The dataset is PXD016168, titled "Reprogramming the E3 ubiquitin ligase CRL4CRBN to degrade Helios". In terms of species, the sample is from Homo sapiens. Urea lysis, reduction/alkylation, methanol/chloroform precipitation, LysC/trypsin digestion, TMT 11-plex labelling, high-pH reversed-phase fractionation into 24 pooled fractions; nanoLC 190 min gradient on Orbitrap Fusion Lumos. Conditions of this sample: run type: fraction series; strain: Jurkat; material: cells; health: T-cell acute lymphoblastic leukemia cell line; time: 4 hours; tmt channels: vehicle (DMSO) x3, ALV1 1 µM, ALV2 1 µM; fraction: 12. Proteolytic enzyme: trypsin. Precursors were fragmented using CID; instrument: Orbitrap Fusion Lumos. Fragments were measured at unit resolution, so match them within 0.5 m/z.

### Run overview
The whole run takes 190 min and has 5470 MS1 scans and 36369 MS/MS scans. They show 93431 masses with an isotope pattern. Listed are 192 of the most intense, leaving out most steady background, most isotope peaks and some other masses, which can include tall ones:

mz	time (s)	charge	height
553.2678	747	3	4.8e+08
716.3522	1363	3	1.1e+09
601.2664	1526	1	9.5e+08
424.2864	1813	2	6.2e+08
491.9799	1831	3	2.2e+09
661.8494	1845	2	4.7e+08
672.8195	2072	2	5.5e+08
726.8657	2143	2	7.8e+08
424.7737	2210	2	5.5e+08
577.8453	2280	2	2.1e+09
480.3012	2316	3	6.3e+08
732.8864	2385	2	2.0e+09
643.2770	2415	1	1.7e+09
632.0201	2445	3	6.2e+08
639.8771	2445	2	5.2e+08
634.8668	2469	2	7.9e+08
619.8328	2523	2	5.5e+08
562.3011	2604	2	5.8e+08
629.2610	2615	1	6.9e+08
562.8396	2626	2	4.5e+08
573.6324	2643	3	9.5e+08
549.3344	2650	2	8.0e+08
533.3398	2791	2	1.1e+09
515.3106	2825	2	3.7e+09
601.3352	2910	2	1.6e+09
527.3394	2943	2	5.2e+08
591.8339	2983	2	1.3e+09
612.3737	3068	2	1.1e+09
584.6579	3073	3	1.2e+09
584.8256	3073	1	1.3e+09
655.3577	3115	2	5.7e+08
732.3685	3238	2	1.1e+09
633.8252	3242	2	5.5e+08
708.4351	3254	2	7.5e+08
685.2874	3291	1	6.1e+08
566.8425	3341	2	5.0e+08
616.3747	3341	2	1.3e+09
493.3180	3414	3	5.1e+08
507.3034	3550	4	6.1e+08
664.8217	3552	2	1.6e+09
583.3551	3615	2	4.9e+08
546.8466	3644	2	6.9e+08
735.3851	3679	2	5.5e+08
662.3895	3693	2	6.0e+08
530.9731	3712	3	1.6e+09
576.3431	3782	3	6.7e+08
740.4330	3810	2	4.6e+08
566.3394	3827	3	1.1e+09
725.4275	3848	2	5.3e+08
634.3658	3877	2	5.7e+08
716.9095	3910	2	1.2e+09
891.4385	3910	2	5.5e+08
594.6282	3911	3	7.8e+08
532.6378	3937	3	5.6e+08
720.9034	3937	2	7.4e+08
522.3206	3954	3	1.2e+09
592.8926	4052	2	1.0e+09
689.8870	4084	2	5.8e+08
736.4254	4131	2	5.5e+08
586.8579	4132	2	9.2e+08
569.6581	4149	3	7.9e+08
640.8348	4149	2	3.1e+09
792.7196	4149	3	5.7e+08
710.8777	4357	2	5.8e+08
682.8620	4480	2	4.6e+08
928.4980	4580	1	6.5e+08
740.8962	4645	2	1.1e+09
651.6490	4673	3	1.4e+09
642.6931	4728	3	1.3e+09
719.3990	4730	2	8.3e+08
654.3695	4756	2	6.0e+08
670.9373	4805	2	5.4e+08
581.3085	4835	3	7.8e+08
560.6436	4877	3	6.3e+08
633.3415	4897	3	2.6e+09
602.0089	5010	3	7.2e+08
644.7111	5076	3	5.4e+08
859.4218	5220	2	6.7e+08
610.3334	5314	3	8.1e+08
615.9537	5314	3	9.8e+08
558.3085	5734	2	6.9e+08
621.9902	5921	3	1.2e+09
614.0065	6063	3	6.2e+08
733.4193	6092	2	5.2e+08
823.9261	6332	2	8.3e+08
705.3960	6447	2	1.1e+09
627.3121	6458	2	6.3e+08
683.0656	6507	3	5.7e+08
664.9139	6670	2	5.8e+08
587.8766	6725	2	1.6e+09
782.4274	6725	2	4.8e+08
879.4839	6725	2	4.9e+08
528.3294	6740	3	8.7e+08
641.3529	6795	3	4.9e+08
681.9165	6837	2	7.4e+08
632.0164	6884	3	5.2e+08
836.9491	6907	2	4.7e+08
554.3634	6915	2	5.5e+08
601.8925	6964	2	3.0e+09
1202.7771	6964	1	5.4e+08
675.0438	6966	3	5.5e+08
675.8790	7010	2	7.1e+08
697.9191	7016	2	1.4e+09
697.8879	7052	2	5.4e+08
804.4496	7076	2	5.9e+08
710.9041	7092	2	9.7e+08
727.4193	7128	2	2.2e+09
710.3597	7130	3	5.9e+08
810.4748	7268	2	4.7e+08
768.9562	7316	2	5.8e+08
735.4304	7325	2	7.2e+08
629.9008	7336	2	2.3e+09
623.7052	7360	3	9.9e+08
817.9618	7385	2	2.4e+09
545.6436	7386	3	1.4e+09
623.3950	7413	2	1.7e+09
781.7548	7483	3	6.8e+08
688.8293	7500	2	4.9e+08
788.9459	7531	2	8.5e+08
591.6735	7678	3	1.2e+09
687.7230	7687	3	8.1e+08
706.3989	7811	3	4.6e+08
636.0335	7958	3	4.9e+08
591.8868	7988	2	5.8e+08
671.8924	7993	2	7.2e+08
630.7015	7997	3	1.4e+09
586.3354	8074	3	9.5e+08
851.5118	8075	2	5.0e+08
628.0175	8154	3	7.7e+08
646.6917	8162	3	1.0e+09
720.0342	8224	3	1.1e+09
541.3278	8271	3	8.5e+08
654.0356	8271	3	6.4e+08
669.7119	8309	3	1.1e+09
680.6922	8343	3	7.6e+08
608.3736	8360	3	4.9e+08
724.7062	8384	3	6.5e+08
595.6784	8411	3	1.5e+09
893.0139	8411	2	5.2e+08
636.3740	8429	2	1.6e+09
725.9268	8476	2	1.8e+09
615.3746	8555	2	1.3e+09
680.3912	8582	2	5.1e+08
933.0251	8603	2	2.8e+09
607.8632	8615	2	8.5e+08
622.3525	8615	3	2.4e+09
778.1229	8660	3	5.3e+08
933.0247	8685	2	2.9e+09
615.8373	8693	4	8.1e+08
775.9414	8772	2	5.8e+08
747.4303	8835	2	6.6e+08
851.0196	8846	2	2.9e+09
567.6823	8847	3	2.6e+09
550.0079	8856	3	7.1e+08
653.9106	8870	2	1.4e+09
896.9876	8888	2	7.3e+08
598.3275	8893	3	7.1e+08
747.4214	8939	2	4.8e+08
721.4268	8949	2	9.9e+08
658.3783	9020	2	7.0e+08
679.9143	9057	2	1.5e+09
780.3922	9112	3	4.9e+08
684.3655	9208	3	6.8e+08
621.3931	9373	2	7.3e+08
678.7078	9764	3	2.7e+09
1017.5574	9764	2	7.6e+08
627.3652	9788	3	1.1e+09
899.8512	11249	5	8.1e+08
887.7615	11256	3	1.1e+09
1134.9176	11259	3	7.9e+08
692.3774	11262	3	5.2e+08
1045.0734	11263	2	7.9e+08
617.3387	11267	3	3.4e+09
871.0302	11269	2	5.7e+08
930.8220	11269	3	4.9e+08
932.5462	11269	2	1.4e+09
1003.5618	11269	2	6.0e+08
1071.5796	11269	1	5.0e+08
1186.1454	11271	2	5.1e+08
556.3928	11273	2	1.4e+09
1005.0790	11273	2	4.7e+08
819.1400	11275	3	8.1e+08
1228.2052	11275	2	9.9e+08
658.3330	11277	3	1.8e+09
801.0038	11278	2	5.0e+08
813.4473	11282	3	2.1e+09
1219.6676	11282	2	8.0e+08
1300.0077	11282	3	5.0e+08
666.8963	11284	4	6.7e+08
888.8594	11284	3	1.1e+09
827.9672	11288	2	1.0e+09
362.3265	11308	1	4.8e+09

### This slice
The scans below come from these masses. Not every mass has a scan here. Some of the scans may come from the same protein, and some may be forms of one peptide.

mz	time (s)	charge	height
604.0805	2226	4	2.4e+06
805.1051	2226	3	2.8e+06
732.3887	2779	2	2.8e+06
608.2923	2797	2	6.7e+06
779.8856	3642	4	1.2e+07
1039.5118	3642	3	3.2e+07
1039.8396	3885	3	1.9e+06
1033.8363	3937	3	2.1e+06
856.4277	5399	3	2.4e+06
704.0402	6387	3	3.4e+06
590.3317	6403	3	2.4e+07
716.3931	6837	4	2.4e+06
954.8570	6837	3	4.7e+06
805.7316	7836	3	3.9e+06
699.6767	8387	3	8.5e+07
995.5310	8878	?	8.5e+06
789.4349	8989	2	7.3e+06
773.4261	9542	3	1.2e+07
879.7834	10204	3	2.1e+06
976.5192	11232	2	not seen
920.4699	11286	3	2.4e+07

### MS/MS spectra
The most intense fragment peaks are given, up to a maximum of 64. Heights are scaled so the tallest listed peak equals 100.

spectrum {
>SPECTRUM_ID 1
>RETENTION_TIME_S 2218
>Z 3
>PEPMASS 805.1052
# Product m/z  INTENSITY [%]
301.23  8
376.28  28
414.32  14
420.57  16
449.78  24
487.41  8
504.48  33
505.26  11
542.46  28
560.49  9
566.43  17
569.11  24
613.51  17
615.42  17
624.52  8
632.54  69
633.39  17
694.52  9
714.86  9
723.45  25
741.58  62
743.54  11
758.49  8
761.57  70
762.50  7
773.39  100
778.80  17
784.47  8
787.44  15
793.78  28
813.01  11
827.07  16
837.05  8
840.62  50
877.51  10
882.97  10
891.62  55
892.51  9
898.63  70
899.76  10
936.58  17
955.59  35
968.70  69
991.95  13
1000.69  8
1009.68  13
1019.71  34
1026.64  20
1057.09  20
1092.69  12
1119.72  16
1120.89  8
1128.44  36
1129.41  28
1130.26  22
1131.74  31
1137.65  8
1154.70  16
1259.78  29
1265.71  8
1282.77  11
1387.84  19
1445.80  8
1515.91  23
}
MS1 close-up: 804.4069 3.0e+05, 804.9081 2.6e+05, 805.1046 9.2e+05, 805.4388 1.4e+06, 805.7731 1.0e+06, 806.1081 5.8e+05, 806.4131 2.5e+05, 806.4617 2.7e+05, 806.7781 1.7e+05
Call: (+229.16)-ALQAQVQYQQQHEQQK(+229.16)
Confidence: 99%
Source protein: Spindle assembly abnormal protein 6 homolog (SASS6, Q6UVJ0)
Peak identities: 376.28: y1, 504.48: y2, 632.54: y3, 761.57: y4, 898.63: y5, 1026.64: y6, 1154.70: y7, 1282.77: y8, 1445.80: y9, 787.44: y10++, 837.05: y11++, 936.58: y13++, 1000.69: y14++, 1057.09: y15++, 301.23: b1, 414.32: b2, 542.46: b3, 613.51: b4, 741.58: b5, 840.62: b6, 968.70: b7, 1131.74: b8, 566.43: b8++, 1259.78: b9, 1387.84: b10, 694.52: b10++, 1515.91: b11, 758.49: b11++, 827.07: b12++, 891.62: b13++, 955.59: b14++, 1019.71: b15++, 487.41: y2-NH3, 743.54: y4-H2O, 1009.68: y6-NH3, 1137.65: y7-NH3, 1265.71: y8-NH3, 723.45: y9++ or b5-H2O, 633.39: y3 M+1, 762.50: y4 M+1, 899.76: y5 M+1

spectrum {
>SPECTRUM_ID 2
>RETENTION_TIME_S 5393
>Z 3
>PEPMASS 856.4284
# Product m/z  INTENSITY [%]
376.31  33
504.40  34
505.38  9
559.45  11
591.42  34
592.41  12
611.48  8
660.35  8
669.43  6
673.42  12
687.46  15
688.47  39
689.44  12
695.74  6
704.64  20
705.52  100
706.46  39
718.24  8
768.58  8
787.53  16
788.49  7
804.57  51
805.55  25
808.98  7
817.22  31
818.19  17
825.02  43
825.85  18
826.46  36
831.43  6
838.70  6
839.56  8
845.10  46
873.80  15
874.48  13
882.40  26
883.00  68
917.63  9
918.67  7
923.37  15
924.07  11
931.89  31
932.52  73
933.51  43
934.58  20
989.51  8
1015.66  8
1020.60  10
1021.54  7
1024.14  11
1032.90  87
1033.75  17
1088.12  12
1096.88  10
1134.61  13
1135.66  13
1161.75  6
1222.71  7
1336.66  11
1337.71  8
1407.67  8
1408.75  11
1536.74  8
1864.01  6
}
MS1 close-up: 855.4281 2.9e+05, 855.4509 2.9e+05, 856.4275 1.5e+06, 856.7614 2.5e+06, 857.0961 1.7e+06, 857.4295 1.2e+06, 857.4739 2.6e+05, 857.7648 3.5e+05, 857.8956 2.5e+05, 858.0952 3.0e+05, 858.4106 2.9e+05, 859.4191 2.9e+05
Call: (+229.16)-SELNMESNSDAQDLVNSQK(+229.16)
Confidence: 99%
Source protein: FYVE, RhoGEF and PH domain-containing protein 6 (FGD6, Q6ZV73)
Peak identities: 376.31: y1, 504.40: y2, 591.42: y3, 705.52: y4, 804.57: y5, 917.63: y6, 559.45: b3, 673.42: b4, 1020.60: b7, 1134.61: b8, 611.48: b9++, 1336.66: b10, 1407.67: b11, 704.64: b11++, 768.58: b12++, 931.89: b15++, 1032.90: b17++, 1096.88: b18++, 687.46: y4-H2O, 688.47: y4-NH3, 1015.66: y7-NH3, 808.98: y13-H2O++, 787.53: y5-NH3 or b5-NH3, 882.40: b14++ or y14++, 505.38: y2 M+1, 592.41: y3 M+1, 689.44: y4-NH3 M+1, 706.46: y4 M+1, 805.55: y5 M+1, 918.67: y6 M+1, 1021.54: b7 M+1, 1337.71: b10 M+1

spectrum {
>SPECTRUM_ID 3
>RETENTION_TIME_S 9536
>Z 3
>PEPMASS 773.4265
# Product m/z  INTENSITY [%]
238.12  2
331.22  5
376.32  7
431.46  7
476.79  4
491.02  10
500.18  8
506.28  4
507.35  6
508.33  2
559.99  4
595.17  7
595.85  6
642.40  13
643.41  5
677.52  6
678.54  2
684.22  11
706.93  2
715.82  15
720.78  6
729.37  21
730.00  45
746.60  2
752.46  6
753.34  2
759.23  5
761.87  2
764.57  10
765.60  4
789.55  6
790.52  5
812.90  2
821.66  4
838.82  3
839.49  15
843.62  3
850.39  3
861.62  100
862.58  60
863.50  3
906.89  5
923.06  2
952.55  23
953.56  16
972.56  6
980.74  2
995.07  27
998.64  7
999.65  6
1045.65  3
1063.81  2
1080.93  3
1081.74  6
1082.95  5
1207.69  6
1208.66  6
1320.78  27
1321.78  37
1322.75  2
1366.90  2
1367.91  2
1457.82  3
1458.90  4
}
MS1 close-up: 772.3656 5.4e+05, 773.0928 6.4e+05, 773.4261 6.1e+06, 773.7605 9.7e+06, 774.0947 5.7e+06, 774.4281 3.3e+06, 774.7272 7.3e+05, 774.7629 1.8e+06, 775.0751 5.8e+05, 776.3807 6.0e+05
Call: (+229.16)-TPVDFYPSALHPSGLMK(+229.16)
Confidence: 99%
Source protein: Protein PRRC2B (PRRC2B, Q5JSZ5)
Peak identities: 376.32: y1, 507.35: y2, 677.52: y4, 764.57: y5, 861.62: y6, 431.46: y6++, 998.64: y7, 1366.90: y11, 684.22: y11++, 331.22: b1, 642.40: b4, 789.55: b5, 952.55: b6, 1207.69: b9, 1320.78: b10, 1457.82: b11, 729.37: b11++, 821.66: b13++, 746.60: y5-H2O, 843.62: y6-H2O, 491.02: y7-H2O++, 508.33: y2 M+1, 643.41: b4 M+1, 678.54: y4 M+1, 862.58: y6 M+1, 953.56: b6 M+1, 999.65: y7 M+1

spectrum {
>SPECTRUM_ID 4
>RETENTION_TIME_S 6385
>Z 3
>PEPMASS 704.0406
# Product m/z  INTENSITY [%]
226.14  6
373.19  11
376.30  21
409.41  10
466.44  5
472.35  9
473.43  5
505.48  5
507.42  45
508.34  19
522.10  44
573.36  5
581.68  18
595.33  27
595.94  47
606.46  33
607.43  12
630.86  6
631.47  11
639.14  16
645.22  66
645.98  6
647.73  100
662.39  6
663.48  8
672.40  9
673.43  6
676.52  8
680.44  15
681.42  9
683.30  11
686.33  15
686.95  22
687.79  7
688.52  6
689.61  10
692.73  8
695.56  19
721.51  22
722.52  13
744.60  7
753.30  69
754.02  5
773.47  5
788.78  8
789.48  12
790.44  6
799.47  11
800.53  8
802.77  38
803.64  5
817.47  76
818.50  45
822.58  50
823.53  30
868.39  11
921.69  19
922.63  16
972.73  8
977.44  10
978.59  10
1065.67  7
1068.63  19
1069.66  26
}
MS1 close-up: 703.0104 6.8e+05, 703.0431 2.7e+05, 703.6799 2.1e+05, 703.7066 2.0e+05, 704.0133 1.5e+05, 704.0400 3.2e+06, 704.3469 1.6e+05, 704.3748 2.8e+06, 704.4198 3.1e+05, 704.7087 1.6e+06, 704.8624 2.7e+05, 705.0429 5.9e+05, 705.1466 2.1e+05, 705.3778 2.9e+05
Call: unassigned

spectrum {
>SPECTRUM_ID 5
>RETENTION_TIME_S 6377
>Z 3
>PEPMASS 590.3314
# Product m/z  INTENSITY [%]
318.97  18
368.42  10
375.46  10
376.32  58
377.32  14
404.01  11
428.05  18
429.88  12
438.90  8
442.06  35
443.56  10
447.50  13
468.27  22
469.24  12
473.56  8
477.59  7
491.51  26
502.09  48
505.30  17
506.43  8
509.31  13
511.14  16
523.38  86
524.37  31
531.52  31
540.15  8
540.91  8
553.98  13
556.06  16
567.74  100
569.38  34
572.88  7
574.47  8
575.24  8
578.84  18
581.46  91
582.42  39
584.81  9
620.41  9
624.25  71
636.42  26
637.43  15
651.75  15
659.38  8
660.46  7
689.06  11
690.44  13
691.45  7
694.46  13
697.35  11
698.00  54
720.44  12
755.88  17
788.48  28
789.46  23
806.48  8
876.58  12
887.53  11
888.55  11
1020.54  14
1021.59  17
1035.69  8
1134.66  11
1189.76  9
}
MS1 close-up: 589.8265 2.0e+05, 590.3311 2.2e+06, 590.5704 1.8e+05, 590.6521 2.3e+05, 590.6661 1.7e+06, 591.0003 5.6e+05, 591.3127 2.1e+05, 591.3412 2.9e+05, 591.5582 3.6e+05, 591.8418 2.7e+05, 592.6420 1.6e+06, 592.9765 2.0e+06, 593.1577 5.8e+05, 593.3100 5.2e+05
Call: (+229.16)-TETESVSGLLM(+15.99)K(+229.16)
Confidence: 99%
Source protein: E3 ubiquitin-protein ligase Arkadia (RNF111, Q6ZNA4)
Peak identities: 376.32: y1, 523.38: y2, 636.42: y3, 318.97: y3++, 375.46: y4++, 806.48: y5, 404.01: y5++, 447.50: y6++, 690.44: b4, 876.58: b6, 1020.54: b8, 511.14: b8++, 567.74: b9++, 624.25: b10++, 697.35: b11++, 505.30: y2-H2O, 788.48: y5-H2O, 531.52: y8-H2O++, 429.88: b6-H2O++, 502.09: b8-H2O++, 377.32: y1 M+1, 506.43: y2-H2O M+1, 524.37: y2 M+1, 691.45: b4 M+1

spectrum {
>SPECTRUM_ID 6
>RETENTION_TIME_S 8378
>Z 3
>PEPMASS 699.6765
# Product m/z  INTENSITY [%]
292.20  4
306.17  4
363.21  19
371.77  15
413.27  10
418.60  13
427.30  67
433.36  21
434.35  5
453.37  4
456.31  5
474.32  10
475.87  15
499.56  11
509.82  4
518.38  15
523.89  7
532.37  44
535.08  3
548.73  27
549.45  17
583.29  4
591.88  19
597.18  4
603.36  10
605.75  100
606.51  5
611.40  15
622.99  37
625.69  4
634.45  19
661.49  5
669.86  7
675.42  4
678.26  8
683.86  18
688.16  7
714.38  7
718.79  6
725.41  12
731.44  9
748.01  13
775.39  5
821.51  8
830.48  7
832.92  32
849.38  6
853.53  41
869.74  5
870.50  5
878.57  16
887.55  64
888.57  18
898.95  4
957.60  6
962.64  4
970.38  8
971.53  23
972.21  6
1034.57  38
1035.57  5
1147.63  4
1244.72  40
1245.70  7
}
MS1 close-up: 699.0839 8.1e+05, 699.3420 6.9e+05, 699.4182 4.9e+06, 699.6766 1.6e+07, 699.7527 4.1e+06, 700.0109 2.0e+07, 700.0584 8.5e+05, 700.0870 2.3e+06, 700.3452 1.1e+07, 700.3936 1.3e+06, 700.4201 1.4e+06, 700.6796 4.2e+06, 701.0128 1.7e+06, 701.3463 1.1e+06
Call: (+229.16)-EDHNQPLFGVQFNWH
Confidence: 99%
Source protein: Polycomb protein EED (EED, O75530)
Peak identities: 603.36: y4, 731.44: y5, 830.48: y6, 887.55: y7, 1034.57: y8, 1147.63: y9, 1244.72: y10, 622.99: y10++, 474.32: b2, 611.40: b3, 725.41: b4, 363.21: b4++, 853.53: b5, 427.30: b5++, 475.87: b6++, 532.37: b7++, 605.75: b8++, 634.45: b9++, 683.86: b10++, 748.01: b11++, 821.51: b12++, 878.57: b13++, 971.53: b14++, 714.38: y5-NH3, 962.64: b14-H2O++, 583.29: a3, 888.57: y7 M+1, 1035.57: y8 M+1, 1245.70: y10 M+1

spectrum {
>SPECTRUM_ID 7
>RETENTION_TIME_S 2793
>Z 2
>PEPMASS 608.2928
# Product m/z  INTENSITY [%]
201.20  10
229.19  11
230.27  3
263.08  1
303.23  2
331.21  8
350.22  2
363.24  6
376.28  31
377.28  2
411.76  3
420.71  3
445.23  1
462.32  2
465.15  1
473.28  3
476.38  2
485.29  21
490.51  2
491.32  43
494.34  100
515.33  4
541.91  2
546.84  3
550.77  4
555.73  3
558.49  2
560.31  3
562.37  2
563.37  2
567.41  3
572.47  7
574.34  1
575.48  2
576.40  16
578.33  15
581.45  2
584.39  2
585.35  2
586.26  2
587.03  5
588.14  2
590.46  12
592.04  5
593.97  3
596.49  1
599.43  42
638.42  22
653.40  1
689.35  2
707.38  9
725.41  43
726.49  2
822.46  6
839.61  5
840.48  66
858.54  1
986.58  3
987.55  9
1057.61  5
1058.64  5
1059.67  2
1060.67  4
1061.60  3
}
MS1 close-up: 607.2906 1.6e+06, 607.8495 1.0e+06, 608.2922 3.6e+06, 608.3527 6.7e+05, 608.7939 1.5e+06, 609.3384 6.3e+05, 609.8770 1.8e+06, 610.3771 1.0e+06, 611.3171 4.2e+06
Call: DLFDSM(+15.99)DK(+229.16)
Confidence: 99%
Source protein: Ubiquitin carboxyl-terminal hydrolase 14 (USP14, P54578)
Peak identities: 638.42: y3, 725.41: y4, 363.24: y4++, 840.48: y5, 987.55: y6, 494.34: y6++, 550.77: y7++, 229.19: b2, 578.33: b5, 485.29: y6-H2O++, 560.31: b5-H2O, 707.38: b6-H2O, 201.20: a2, 376.28: b3 or y1, 491.32: b4 or y2, 599.43: parent-H2O++, 726.49: y4 M+1

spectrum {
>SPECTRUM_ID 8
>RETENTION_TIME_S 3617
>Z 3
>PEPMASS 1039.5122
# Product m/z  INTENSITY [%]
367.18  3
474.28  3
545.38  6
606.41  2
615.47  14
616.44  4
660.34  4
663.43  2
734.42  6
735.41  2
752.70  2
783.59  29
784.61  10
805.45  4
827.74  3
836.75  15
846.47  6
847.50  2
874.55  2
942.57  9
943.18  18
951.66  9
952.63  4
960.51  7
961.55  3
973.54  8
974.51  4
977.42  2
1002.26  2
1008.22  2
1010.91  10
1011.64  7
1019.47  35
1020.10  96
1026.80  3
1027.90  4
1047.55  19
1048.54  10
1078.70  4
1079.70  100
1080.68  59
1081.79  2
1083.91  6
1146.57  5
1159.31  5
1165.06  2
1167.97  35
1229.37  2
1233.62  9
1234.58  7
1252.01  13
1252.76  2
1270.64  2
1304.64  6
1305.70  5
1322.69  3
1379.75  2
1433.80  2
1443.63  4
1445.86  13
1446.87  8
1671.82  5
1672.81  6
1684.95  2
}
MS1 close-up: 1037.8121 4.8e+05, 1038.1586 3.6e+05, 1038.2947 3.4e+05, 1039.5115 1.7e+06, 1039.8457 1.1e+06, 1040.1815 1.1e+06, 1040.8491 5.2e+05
Call: (+229.16)-GSLQPAPAQPPGDPAAQASVSNGEDAGGGAGR
Confidence: 99%
Source protein: Ubiquitin domain-containing protein UBFD1 (UBFD1, O14562)
Peak identities: 474.28: y6, 545.38: y7, 660.34: y8, 846.47: y10, 960.51: y11, 1047.55: y12, 1146.57: y13, 1233.62: y14, 1304.64: y15, 752.70: y17++, 1671.82: y19, 836.75: y19++, 1019.47: y23++, 1167.97: y26++, 1252.01: y28++, 615.47: b4, 783.59: b6, 951.66: b8, 1079.70: b9, 1445.86: b13, 1684.95: b16, 1026.80: b20-H2O++, 942.57: b18++ or y11-H2O, 1010.91: y23-H2O++ or y23-NH3++, 616.44: b4 M+1, 784.61: b6 M+1, 847.50: y10 M+1, 952.63: b8 M+1, 961.55: y11 M+1, 1048.54: y12 M+1, 1080.68: b9 M+1, 1234.58: y14 M+1, 1305.70: y15 M+1, 1446.87: b13 M+1, 1672.81: y19 M+1

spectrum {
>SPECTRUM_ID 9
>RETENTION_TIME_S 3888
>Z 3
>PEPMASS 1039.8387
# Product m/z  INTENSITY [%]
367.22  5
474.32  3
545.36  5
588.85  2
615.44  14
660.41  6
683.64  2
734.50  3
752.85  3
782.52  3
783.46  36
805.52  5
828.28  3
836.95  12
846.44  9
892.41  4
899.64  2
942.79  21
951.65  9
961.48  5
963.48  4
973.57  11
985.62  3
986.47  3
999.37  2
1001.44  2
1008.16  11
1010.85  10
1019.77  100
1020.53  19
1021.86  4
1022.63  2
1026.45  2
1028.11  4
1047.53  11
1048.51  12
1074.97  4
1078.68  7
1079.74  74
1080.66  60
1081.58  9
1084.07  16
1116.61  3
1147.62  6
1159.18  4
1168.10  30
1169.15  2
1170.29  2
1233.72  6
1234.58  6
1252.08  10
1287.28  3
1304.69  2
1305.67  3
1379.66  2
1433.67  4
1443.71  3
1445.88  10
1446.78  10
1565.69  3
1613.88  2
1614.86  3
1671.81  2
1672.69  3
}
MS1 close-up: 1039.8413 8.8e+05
Against scan 8, this peptide measures about 0.98 Da heavier. Shared peaks include scan 8's y7, y8, y10, y17++, y19++, y23++, y26++ and y28++.
Call: (+229.16)-GSLQPAPAQPPGDPAAQASVSN(+0.98)GEDAGGGAGR
Confidence: 99%
Source protein: Ubiquitin domain-containing protein UBFD1 (UBFD1, O14562)
Peak identities: 474.32: y6, 545.36: y7, 660.41: y8, 846.44: y10, 961.48: y11, 1048.51: y12, 1147.62: y13, 1234.58: y14, 1305.67: y15, 1433.67: y16, 752.85: y17++, 1672.69: y19, 836.95: y19++, 1019.77: y23++, 1084.07: y24++, 1168.10: y26++, 1252.08: y28++, 615.44: b4, 783.46: b6, 951.65: b8, 1079.74: b9, 1445.88: b13, 1613.88: b15, 942.79: b18++, 1287.28: b25++, 1379.66: b28++, 1443.71: b30++, 1159.18: y26-H2O++, 1080.66: b9 M+1, 1446.78: b13 M+1

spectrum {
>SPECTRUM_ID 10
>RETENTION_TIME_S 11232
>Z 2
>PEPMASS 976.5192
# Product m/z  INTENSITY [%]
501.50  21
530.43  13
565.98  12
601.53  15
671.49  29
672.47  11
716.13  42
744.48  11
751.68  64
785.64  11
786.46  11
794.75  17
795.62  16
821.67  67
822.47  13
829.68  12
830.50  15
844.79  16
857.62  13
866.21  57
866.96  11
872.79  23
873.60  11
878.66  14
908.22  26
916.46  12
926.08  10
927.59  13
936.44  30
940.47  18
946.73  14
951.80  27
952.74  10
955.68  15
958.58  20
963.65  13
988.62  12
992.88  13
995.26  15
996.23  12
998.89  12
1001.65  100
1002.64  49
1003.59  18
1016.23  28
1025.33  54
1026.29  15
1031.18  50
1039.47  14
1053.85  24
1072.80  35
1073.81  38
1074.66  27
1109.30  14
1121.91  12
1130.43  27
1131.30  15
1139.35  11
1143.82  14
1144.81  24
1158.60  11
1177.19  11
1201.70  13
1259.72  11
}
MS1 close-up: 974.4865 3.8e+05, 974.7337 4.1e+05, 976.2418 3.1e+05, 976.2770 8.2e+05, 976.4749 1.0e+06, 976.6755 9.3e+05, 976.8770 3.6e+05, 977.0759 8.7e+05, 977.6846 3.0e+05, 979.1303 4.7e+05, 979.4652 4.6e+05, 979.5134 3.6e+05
Call: no reliable match

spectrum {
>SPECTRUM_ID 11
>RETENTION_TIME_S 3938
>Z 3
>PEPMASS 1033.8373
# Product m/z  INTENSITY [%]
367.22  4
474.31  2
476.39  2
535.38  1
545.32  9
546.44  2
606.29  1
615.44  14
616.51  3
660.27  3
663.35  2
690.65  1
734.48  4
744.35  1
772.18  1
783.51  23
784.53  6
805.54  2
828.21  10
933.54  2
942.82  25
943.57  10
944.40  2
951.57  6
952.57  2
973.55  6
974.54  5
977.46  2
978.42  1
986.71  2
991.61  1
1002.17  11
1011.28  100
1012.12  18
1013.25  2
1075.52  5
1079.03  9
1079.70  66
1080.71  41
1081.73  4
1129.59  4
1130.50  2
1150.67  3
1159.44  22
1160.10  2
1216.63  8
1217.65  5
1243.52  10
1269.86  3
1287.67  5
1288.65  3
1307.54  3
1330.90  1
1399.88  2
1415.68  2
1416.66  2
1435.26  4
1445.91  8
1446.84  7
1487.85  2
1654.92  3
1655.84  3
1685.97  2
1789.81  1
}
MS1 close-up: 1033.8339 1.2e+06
Call: (+229.16)-GSLQPAPAQPPGDPAAQASVSN(-17.03)GEDAGGGAGR
Confidence: 35%
Other candidates: something unlisted 65%
Source protein: Ubiquitin domain-containing protein UBFD1 (UBFD1, O14562), if the peptide is right
Peak identities: 474.31: y6, 545.32: y7, 660.27: y8, 943.57: y11, 1129.59: y13, 1216.63: y14, 1287.67: y15, 1415.68: y16, 1654.92: y19, 828.21: y19++, 1011.28: y23++, 1159.44: y26++, 1243.52: y28++, 1307.54: y29++, 615.44: b4, 783.51: b6, 951.57: b8, 1079.70: b9, 1445.91: b13, 942.82: b18++, 1079.03: b21++, 1002.17: y23-H2O++, 546.44: y7 M+1, 616.51: b4 M+1, 784.53: b6 M+1, 944.40: y11 M+1, 952.57: b8 M+1, 1080.71: b9 M+1, 1130.50: y13 M+1, 1217.65: y14 M+1, 1288.65: y15 M+1, 1416.66: y16 M+1, 1446.84: b13 M+1, 1655.84: y19 M+1

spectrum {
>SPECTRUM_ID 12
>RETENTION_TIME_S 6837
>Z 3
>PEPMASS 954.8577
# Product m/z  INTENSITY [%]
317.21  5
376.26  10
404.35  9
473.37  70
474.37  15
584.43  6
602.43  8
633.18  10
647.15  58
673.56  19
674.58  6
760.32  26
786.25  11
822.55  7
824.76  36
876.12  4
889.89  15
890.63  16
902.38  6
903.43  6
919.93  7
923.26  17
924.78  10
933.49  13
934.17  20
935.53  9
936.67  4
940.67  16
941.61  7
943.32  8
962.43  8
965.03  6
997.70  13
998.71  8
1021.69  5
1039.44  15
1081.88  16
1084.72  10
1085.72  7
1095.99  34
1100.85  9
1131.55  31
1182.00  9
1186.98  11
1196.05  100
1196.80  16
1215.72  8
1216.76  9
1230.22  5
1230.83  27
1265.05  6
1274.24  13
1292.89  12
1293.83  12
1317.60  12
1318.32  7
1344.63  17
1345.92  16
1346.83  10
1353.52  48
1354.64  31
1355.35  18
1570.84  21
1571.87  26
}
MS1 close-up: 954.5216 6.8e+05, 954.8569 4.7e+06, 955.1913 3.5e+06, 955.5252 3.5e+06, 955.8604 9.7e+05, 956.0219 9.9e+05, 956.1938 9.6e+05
Call: (+229.16)-SSPYGTLK(+229.16)PEEMSGPGLAEPK(+229.16)
Confidence: 99%
Source protein: Protein PRRC2B (PRRC2B, Q5JSZ5)
Peak identities: 473.37: y2, 602.43: y3, 673.56: y4, 940.67: y7, 997.70: y8, 1084.72: y9, 1215.72: y10, 1344.63: y11, 1570.84: y13, 1182.00: y18++, 1230.22: y19++, 317.21: b1, 404.35: b2, 822.55: b6, 935.53: b7, 1292.89: b8, 647.15: b8++, 760.32: b10++, 824.76: b11++, 889.89: b12++, 933.49: b13++, 962.43: b14++, 1039.44: b16++, 1095.99: b17++, 1131.55: b18++, 1196.05: b19++, 584.43: y3-H2O, 924.78: b13-H2O++, 376.26: y1 or a2, 786.25: y13++ or y5, 474.37: y2 M+1, 674.58: y4 M+1, 936.67: b7 M+1, 941.61: y7 M+1, 998.71: y8 M+1, 1085.72: y9 M+1, 1293.83: b8 M+1

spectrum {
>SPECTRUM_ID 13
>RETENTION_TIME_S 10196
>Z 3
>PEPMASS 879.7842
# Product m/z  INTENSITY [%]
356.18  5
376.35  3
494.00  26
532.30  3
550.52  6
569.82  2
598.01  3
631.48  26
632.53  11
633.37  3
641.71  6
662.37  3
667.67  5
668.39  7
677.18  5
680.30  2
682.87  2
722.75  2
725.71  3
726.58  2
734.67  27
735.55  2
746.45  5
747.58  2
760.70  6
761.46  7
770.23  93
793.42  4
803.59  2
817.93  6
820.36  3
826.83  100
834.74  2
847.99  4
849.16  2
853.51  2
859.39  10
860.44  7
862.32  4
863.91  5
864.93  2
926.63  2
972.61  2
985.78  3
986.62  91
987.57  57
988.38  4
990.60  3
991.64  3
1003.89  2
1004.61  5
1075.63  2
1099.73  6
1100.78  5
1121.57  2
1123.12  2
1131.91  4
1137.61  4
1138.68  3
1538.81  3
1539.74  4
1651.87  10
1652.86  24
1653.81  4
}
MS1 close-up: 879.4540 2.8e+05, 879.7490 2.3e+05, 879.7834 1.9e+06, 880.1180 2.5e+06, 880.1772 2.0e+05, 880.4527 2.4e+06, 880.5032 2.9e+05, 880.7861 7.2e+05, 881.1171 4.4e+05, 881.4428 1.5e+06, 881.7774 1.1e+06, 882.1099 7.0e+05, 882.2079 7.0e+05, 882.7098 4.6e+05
Call: (+229.16)-NGMTLLMM(+15.99)GSADALPEEPSAK(+229.16)
Confidence: 90%
Other candidates: (+229.16)-NGMTLLM(+15.99)MGSADALPEEPSAK(+229.16) 10%
The site of the modification is ambiguous.
Source protein: Ubiquitin carboxyl-terminal hydrolase 14 (USP14, P54578)
Peak identities (top candidate): 376.35: y1, 631.48: y4, 986.62: y7, 494.00: y7++, 1099.73: y8, 550.52: y8++, 532.30: b3, 746.45: b5, 859.39: b6, 990.60: b7, 1137.61: b8, 734.67: b12++, 1538.81: b13, 770.23: b13++, 1651.87: b14, 826.83: b14++, 972.61: b7-H2O, 632.53: y4 M+1, 747.58: b5 M+1, 860.44: b6 M+1, 987.57: y7 M+1, 1100.78: y8 M+1

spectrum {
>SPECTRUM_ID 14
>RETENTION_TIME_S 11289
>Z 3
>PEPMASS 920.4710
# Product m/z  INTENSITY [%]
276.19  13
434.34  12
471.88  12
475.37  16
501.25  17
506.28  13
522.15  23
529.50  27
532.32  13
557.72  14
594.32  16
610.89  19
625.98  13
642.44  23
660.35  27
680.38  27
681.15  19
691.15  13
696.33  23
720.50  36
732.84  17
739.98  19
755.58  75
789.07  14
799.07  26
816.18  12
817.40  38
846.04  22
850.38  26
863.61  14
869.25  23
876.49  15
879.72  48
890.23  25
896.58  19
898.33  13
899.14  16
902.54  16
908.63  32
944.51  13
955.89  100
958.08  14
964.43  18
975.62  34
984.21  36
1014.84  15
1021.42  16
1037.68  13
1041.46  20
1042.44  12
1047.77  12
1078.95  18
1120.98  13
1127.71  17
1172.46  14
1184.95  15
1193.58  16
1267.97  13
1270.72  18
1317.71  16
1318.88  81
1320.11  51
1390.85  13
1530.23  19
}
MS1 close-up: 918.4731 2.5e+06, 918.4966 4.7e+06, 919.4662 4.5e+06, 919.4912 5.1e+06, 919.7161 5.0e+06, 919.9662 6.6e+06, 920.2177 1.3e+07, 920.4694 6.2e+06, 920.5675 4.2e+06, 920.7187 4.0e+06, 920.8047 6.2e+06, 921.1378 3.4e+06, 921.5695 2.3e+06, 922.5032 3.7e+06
Call: (+229.16)-FQEDLISSAVAELNYGLC(+57.02)LMTR
Confidence: 90%
Source protein: Transcriptional regulator QRICH1 (QRICH1, Q2TAL8)
Peak identities: 276.19: y2, 680.38: y5, 850.38: y7, 1127.71: y9, 975.62: b6, 1390.85: b11, 696.33: b11++, 817.40: b13++, 955.89: b15++, 984.21: b16++, 1120.98: b18++

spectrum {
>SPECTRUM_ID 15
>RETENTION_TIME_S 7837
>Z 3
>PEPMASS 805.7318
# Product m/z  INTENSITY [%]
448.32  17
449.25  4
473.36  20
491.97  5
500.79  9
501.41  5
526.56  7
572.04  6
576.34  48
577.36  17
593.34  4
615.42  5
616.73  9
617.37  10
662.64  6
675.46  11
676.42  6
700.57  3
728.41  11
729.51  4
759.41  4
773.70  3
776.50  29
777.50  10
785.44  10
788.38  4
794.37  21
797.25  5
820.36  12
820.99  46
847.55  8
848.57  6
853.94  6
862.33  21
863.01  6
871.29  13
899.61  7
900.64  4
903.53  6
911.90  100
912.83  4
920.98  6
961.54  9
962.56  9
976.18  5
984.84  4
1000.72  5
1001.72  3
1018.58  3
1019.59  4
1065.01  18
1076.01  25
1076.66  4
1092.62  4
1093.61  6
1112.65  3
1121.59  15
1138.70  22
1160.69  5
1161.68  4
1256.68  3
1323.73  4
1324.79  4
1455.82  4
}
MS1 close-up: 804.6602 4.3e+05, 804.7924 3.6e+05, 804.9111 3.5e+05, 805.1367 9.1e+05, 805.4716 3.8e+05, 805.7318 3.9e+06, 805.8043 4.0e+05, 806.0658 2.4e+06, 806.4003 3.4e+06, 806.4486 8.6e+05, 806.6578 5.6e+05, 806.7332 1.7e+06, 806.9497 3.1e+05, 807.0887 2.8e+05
Call: (+229.16)-GLTNLGNTC(+57.02)YMNATVQC(+57.02)IR
Confidence: 99%
Source protein: Ubiquitin carboxyl-terminal hydrolase 14 (USP14, P54578)
Peak identities: 448.32: y3, 576.34: y4, 675.46: y5, 776.50: y6, 847.55: y7, 961.54: y8, 1092.62: y9, 501.41: b3, 615.42: b4, 899.61: b7, 1000.72: b8, 1160.69: b9, 1323.73: b10, 662.64: b10++, 820.36: b13++, 871.29: b14++, 911.90: b15-H2O++, 473.36: a3, 700.57: a5, 449.25: y3 M+1, 577.36: y4 M+1, 676.42: y5 M+1, 777.50: y6 M+1, 848.57: y7 M+1, 900.64: b7 M+1, 1001.72: b8 M+1, 1161.68: b9 M+1

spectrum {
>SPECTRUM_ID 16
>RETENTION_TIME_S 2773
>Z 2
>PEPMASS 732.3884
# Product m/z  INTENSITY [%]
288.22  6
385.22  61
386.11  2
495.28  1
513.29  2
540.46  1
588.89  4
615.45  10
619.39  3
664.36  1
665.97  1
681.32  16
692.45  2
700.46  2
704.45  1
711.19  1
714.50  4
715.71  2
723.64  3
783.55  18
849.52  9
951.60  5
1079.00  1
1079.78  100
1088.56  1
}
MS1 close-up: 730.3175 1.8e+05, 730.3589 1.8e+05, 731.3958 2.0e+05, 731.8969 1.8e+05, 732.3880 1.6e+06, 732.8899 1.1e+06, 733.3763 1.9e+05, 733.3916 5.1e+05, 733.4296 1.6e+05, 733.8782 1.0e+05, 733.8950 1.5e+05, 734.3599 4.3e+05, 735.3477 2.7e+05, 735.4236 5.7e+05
Compared with scan 8, the neutral mass is about 1652.75 Da lighter. Recurring here: that scan's b4, b6, b8 and b9.
Call: (+229.16)-GSLQPAPAQPPGD
Confidence: 90%
Source protein: Ubiquitin domain-containing protein UBFD1 (UBFD1, O14562)
Peak identities: 288.22: y3, 385.22: y4, 513.29: y5, 681.32: y7, 849.52: y9, 615.45: b4, 783.55: b6, 951.60: b8, 1079.78: b9, 723.64: parent-H2O++, 386.11: y4 M+1

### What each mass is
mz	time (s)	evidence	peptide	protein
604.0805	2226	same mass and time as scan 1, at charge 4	(+229.16)-ALQAQVQYQQQHEQQK(+229.16)	SASS6
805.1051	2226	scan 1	(+229.16)-ALQAQVQYQQQHEQQK(+229.16)	SASS6
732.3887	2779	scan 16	(+229.16)-GSLQPAPAQPPGD	UBFD1
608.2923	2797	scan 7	DLFDSM(+15.99)DK(+229.16)	USP14
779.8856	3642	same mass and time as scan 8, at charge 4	(+229.16)-GSLQPAPAQPPGDPAAQASVSNGEDAGGGAGR	UBFD1
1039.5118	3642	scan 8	(+229.16)-GSLQPAPAQPPGDPAAQASVSNGEDAGGGAGR	UBFD1
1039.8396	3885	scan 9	(+229.16)-GSLQPAPAQPPGDPAAQASVSN(+0.98)GEDAGGGAGR	UBFD1
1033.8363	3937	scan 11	(+229.16)-GSLQPAPAQPPGDPAAQASVSN(-17.03)GEDAGGGAGR (only a guess)	UBFD1, if the peptide is right
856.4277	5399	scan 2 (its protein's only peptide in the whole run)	(+229.16)-SELNMESNSDAQDLVNSQK(+229.16)	FGD6 (rests on one peptide)
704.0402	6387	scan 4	unlabelled	-
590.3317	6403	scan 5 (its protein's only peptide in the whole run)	(+229.16)-TETESVSGLLM(+15.99)K(+229.16)	RNF111 (rests on one peptide)
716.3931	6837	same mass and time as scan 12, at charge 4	(+229.16)-SSPYGTLK(+229.16)PEEMSGPGLAEPK(+229.16)	PRRC2B
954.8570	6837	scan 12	(+229.16)-SSPYGTLK(+229.16)PEEMSGPGLAEPK(+229.16)	PRRC2B
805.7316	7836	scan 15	(+229.16)-GLTNLGNTC(+57.02)YMNATVQC(+57.02)IR	USP14
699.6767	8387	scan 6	(+229.16)-EDHNQPLFGVQFNWH	EED
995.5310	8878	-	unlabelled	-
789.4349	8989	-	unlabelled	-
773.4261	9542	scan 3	(+229.16)-TPVDFYPSALHPSGLMK(+229.16)	PRRC2B
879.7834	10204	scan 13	(+229.16)-NGMTLLMM(+15.99)GSADALPEEPSAK(+229.16) (site uncertain)	USP14
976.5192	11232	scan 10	unlabelled	-
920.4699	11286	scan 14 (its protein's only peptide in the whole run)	(+229.16)-FQEDLISSAVAELNYGLC(+57.02)LMTR	QRICH1 (rests on one peptide)

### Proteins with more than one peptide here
- Scans 3 and 12: 2 peptides of Protein PRRC2B (PRRC2B, Q5JSZ5). These scans cover residues 690-706 and 1690-1710 of its 2229 residues.
- Scans 7, 13 and 15: 3 peptides of Ubiquitin carboxyl-terminal hydrolase 14 (USP14, P54578). These scans cover residues 65-85, 106-124 and 158-165 of its 494 residues.
- Scans 8, 9 and 16: 2 peptides of Ubiquitin domain-containing protein UBFD1 (UBFD1, O14562). These scans cover residues 52-83 of its 309 residues. Scan 11 may belong here too.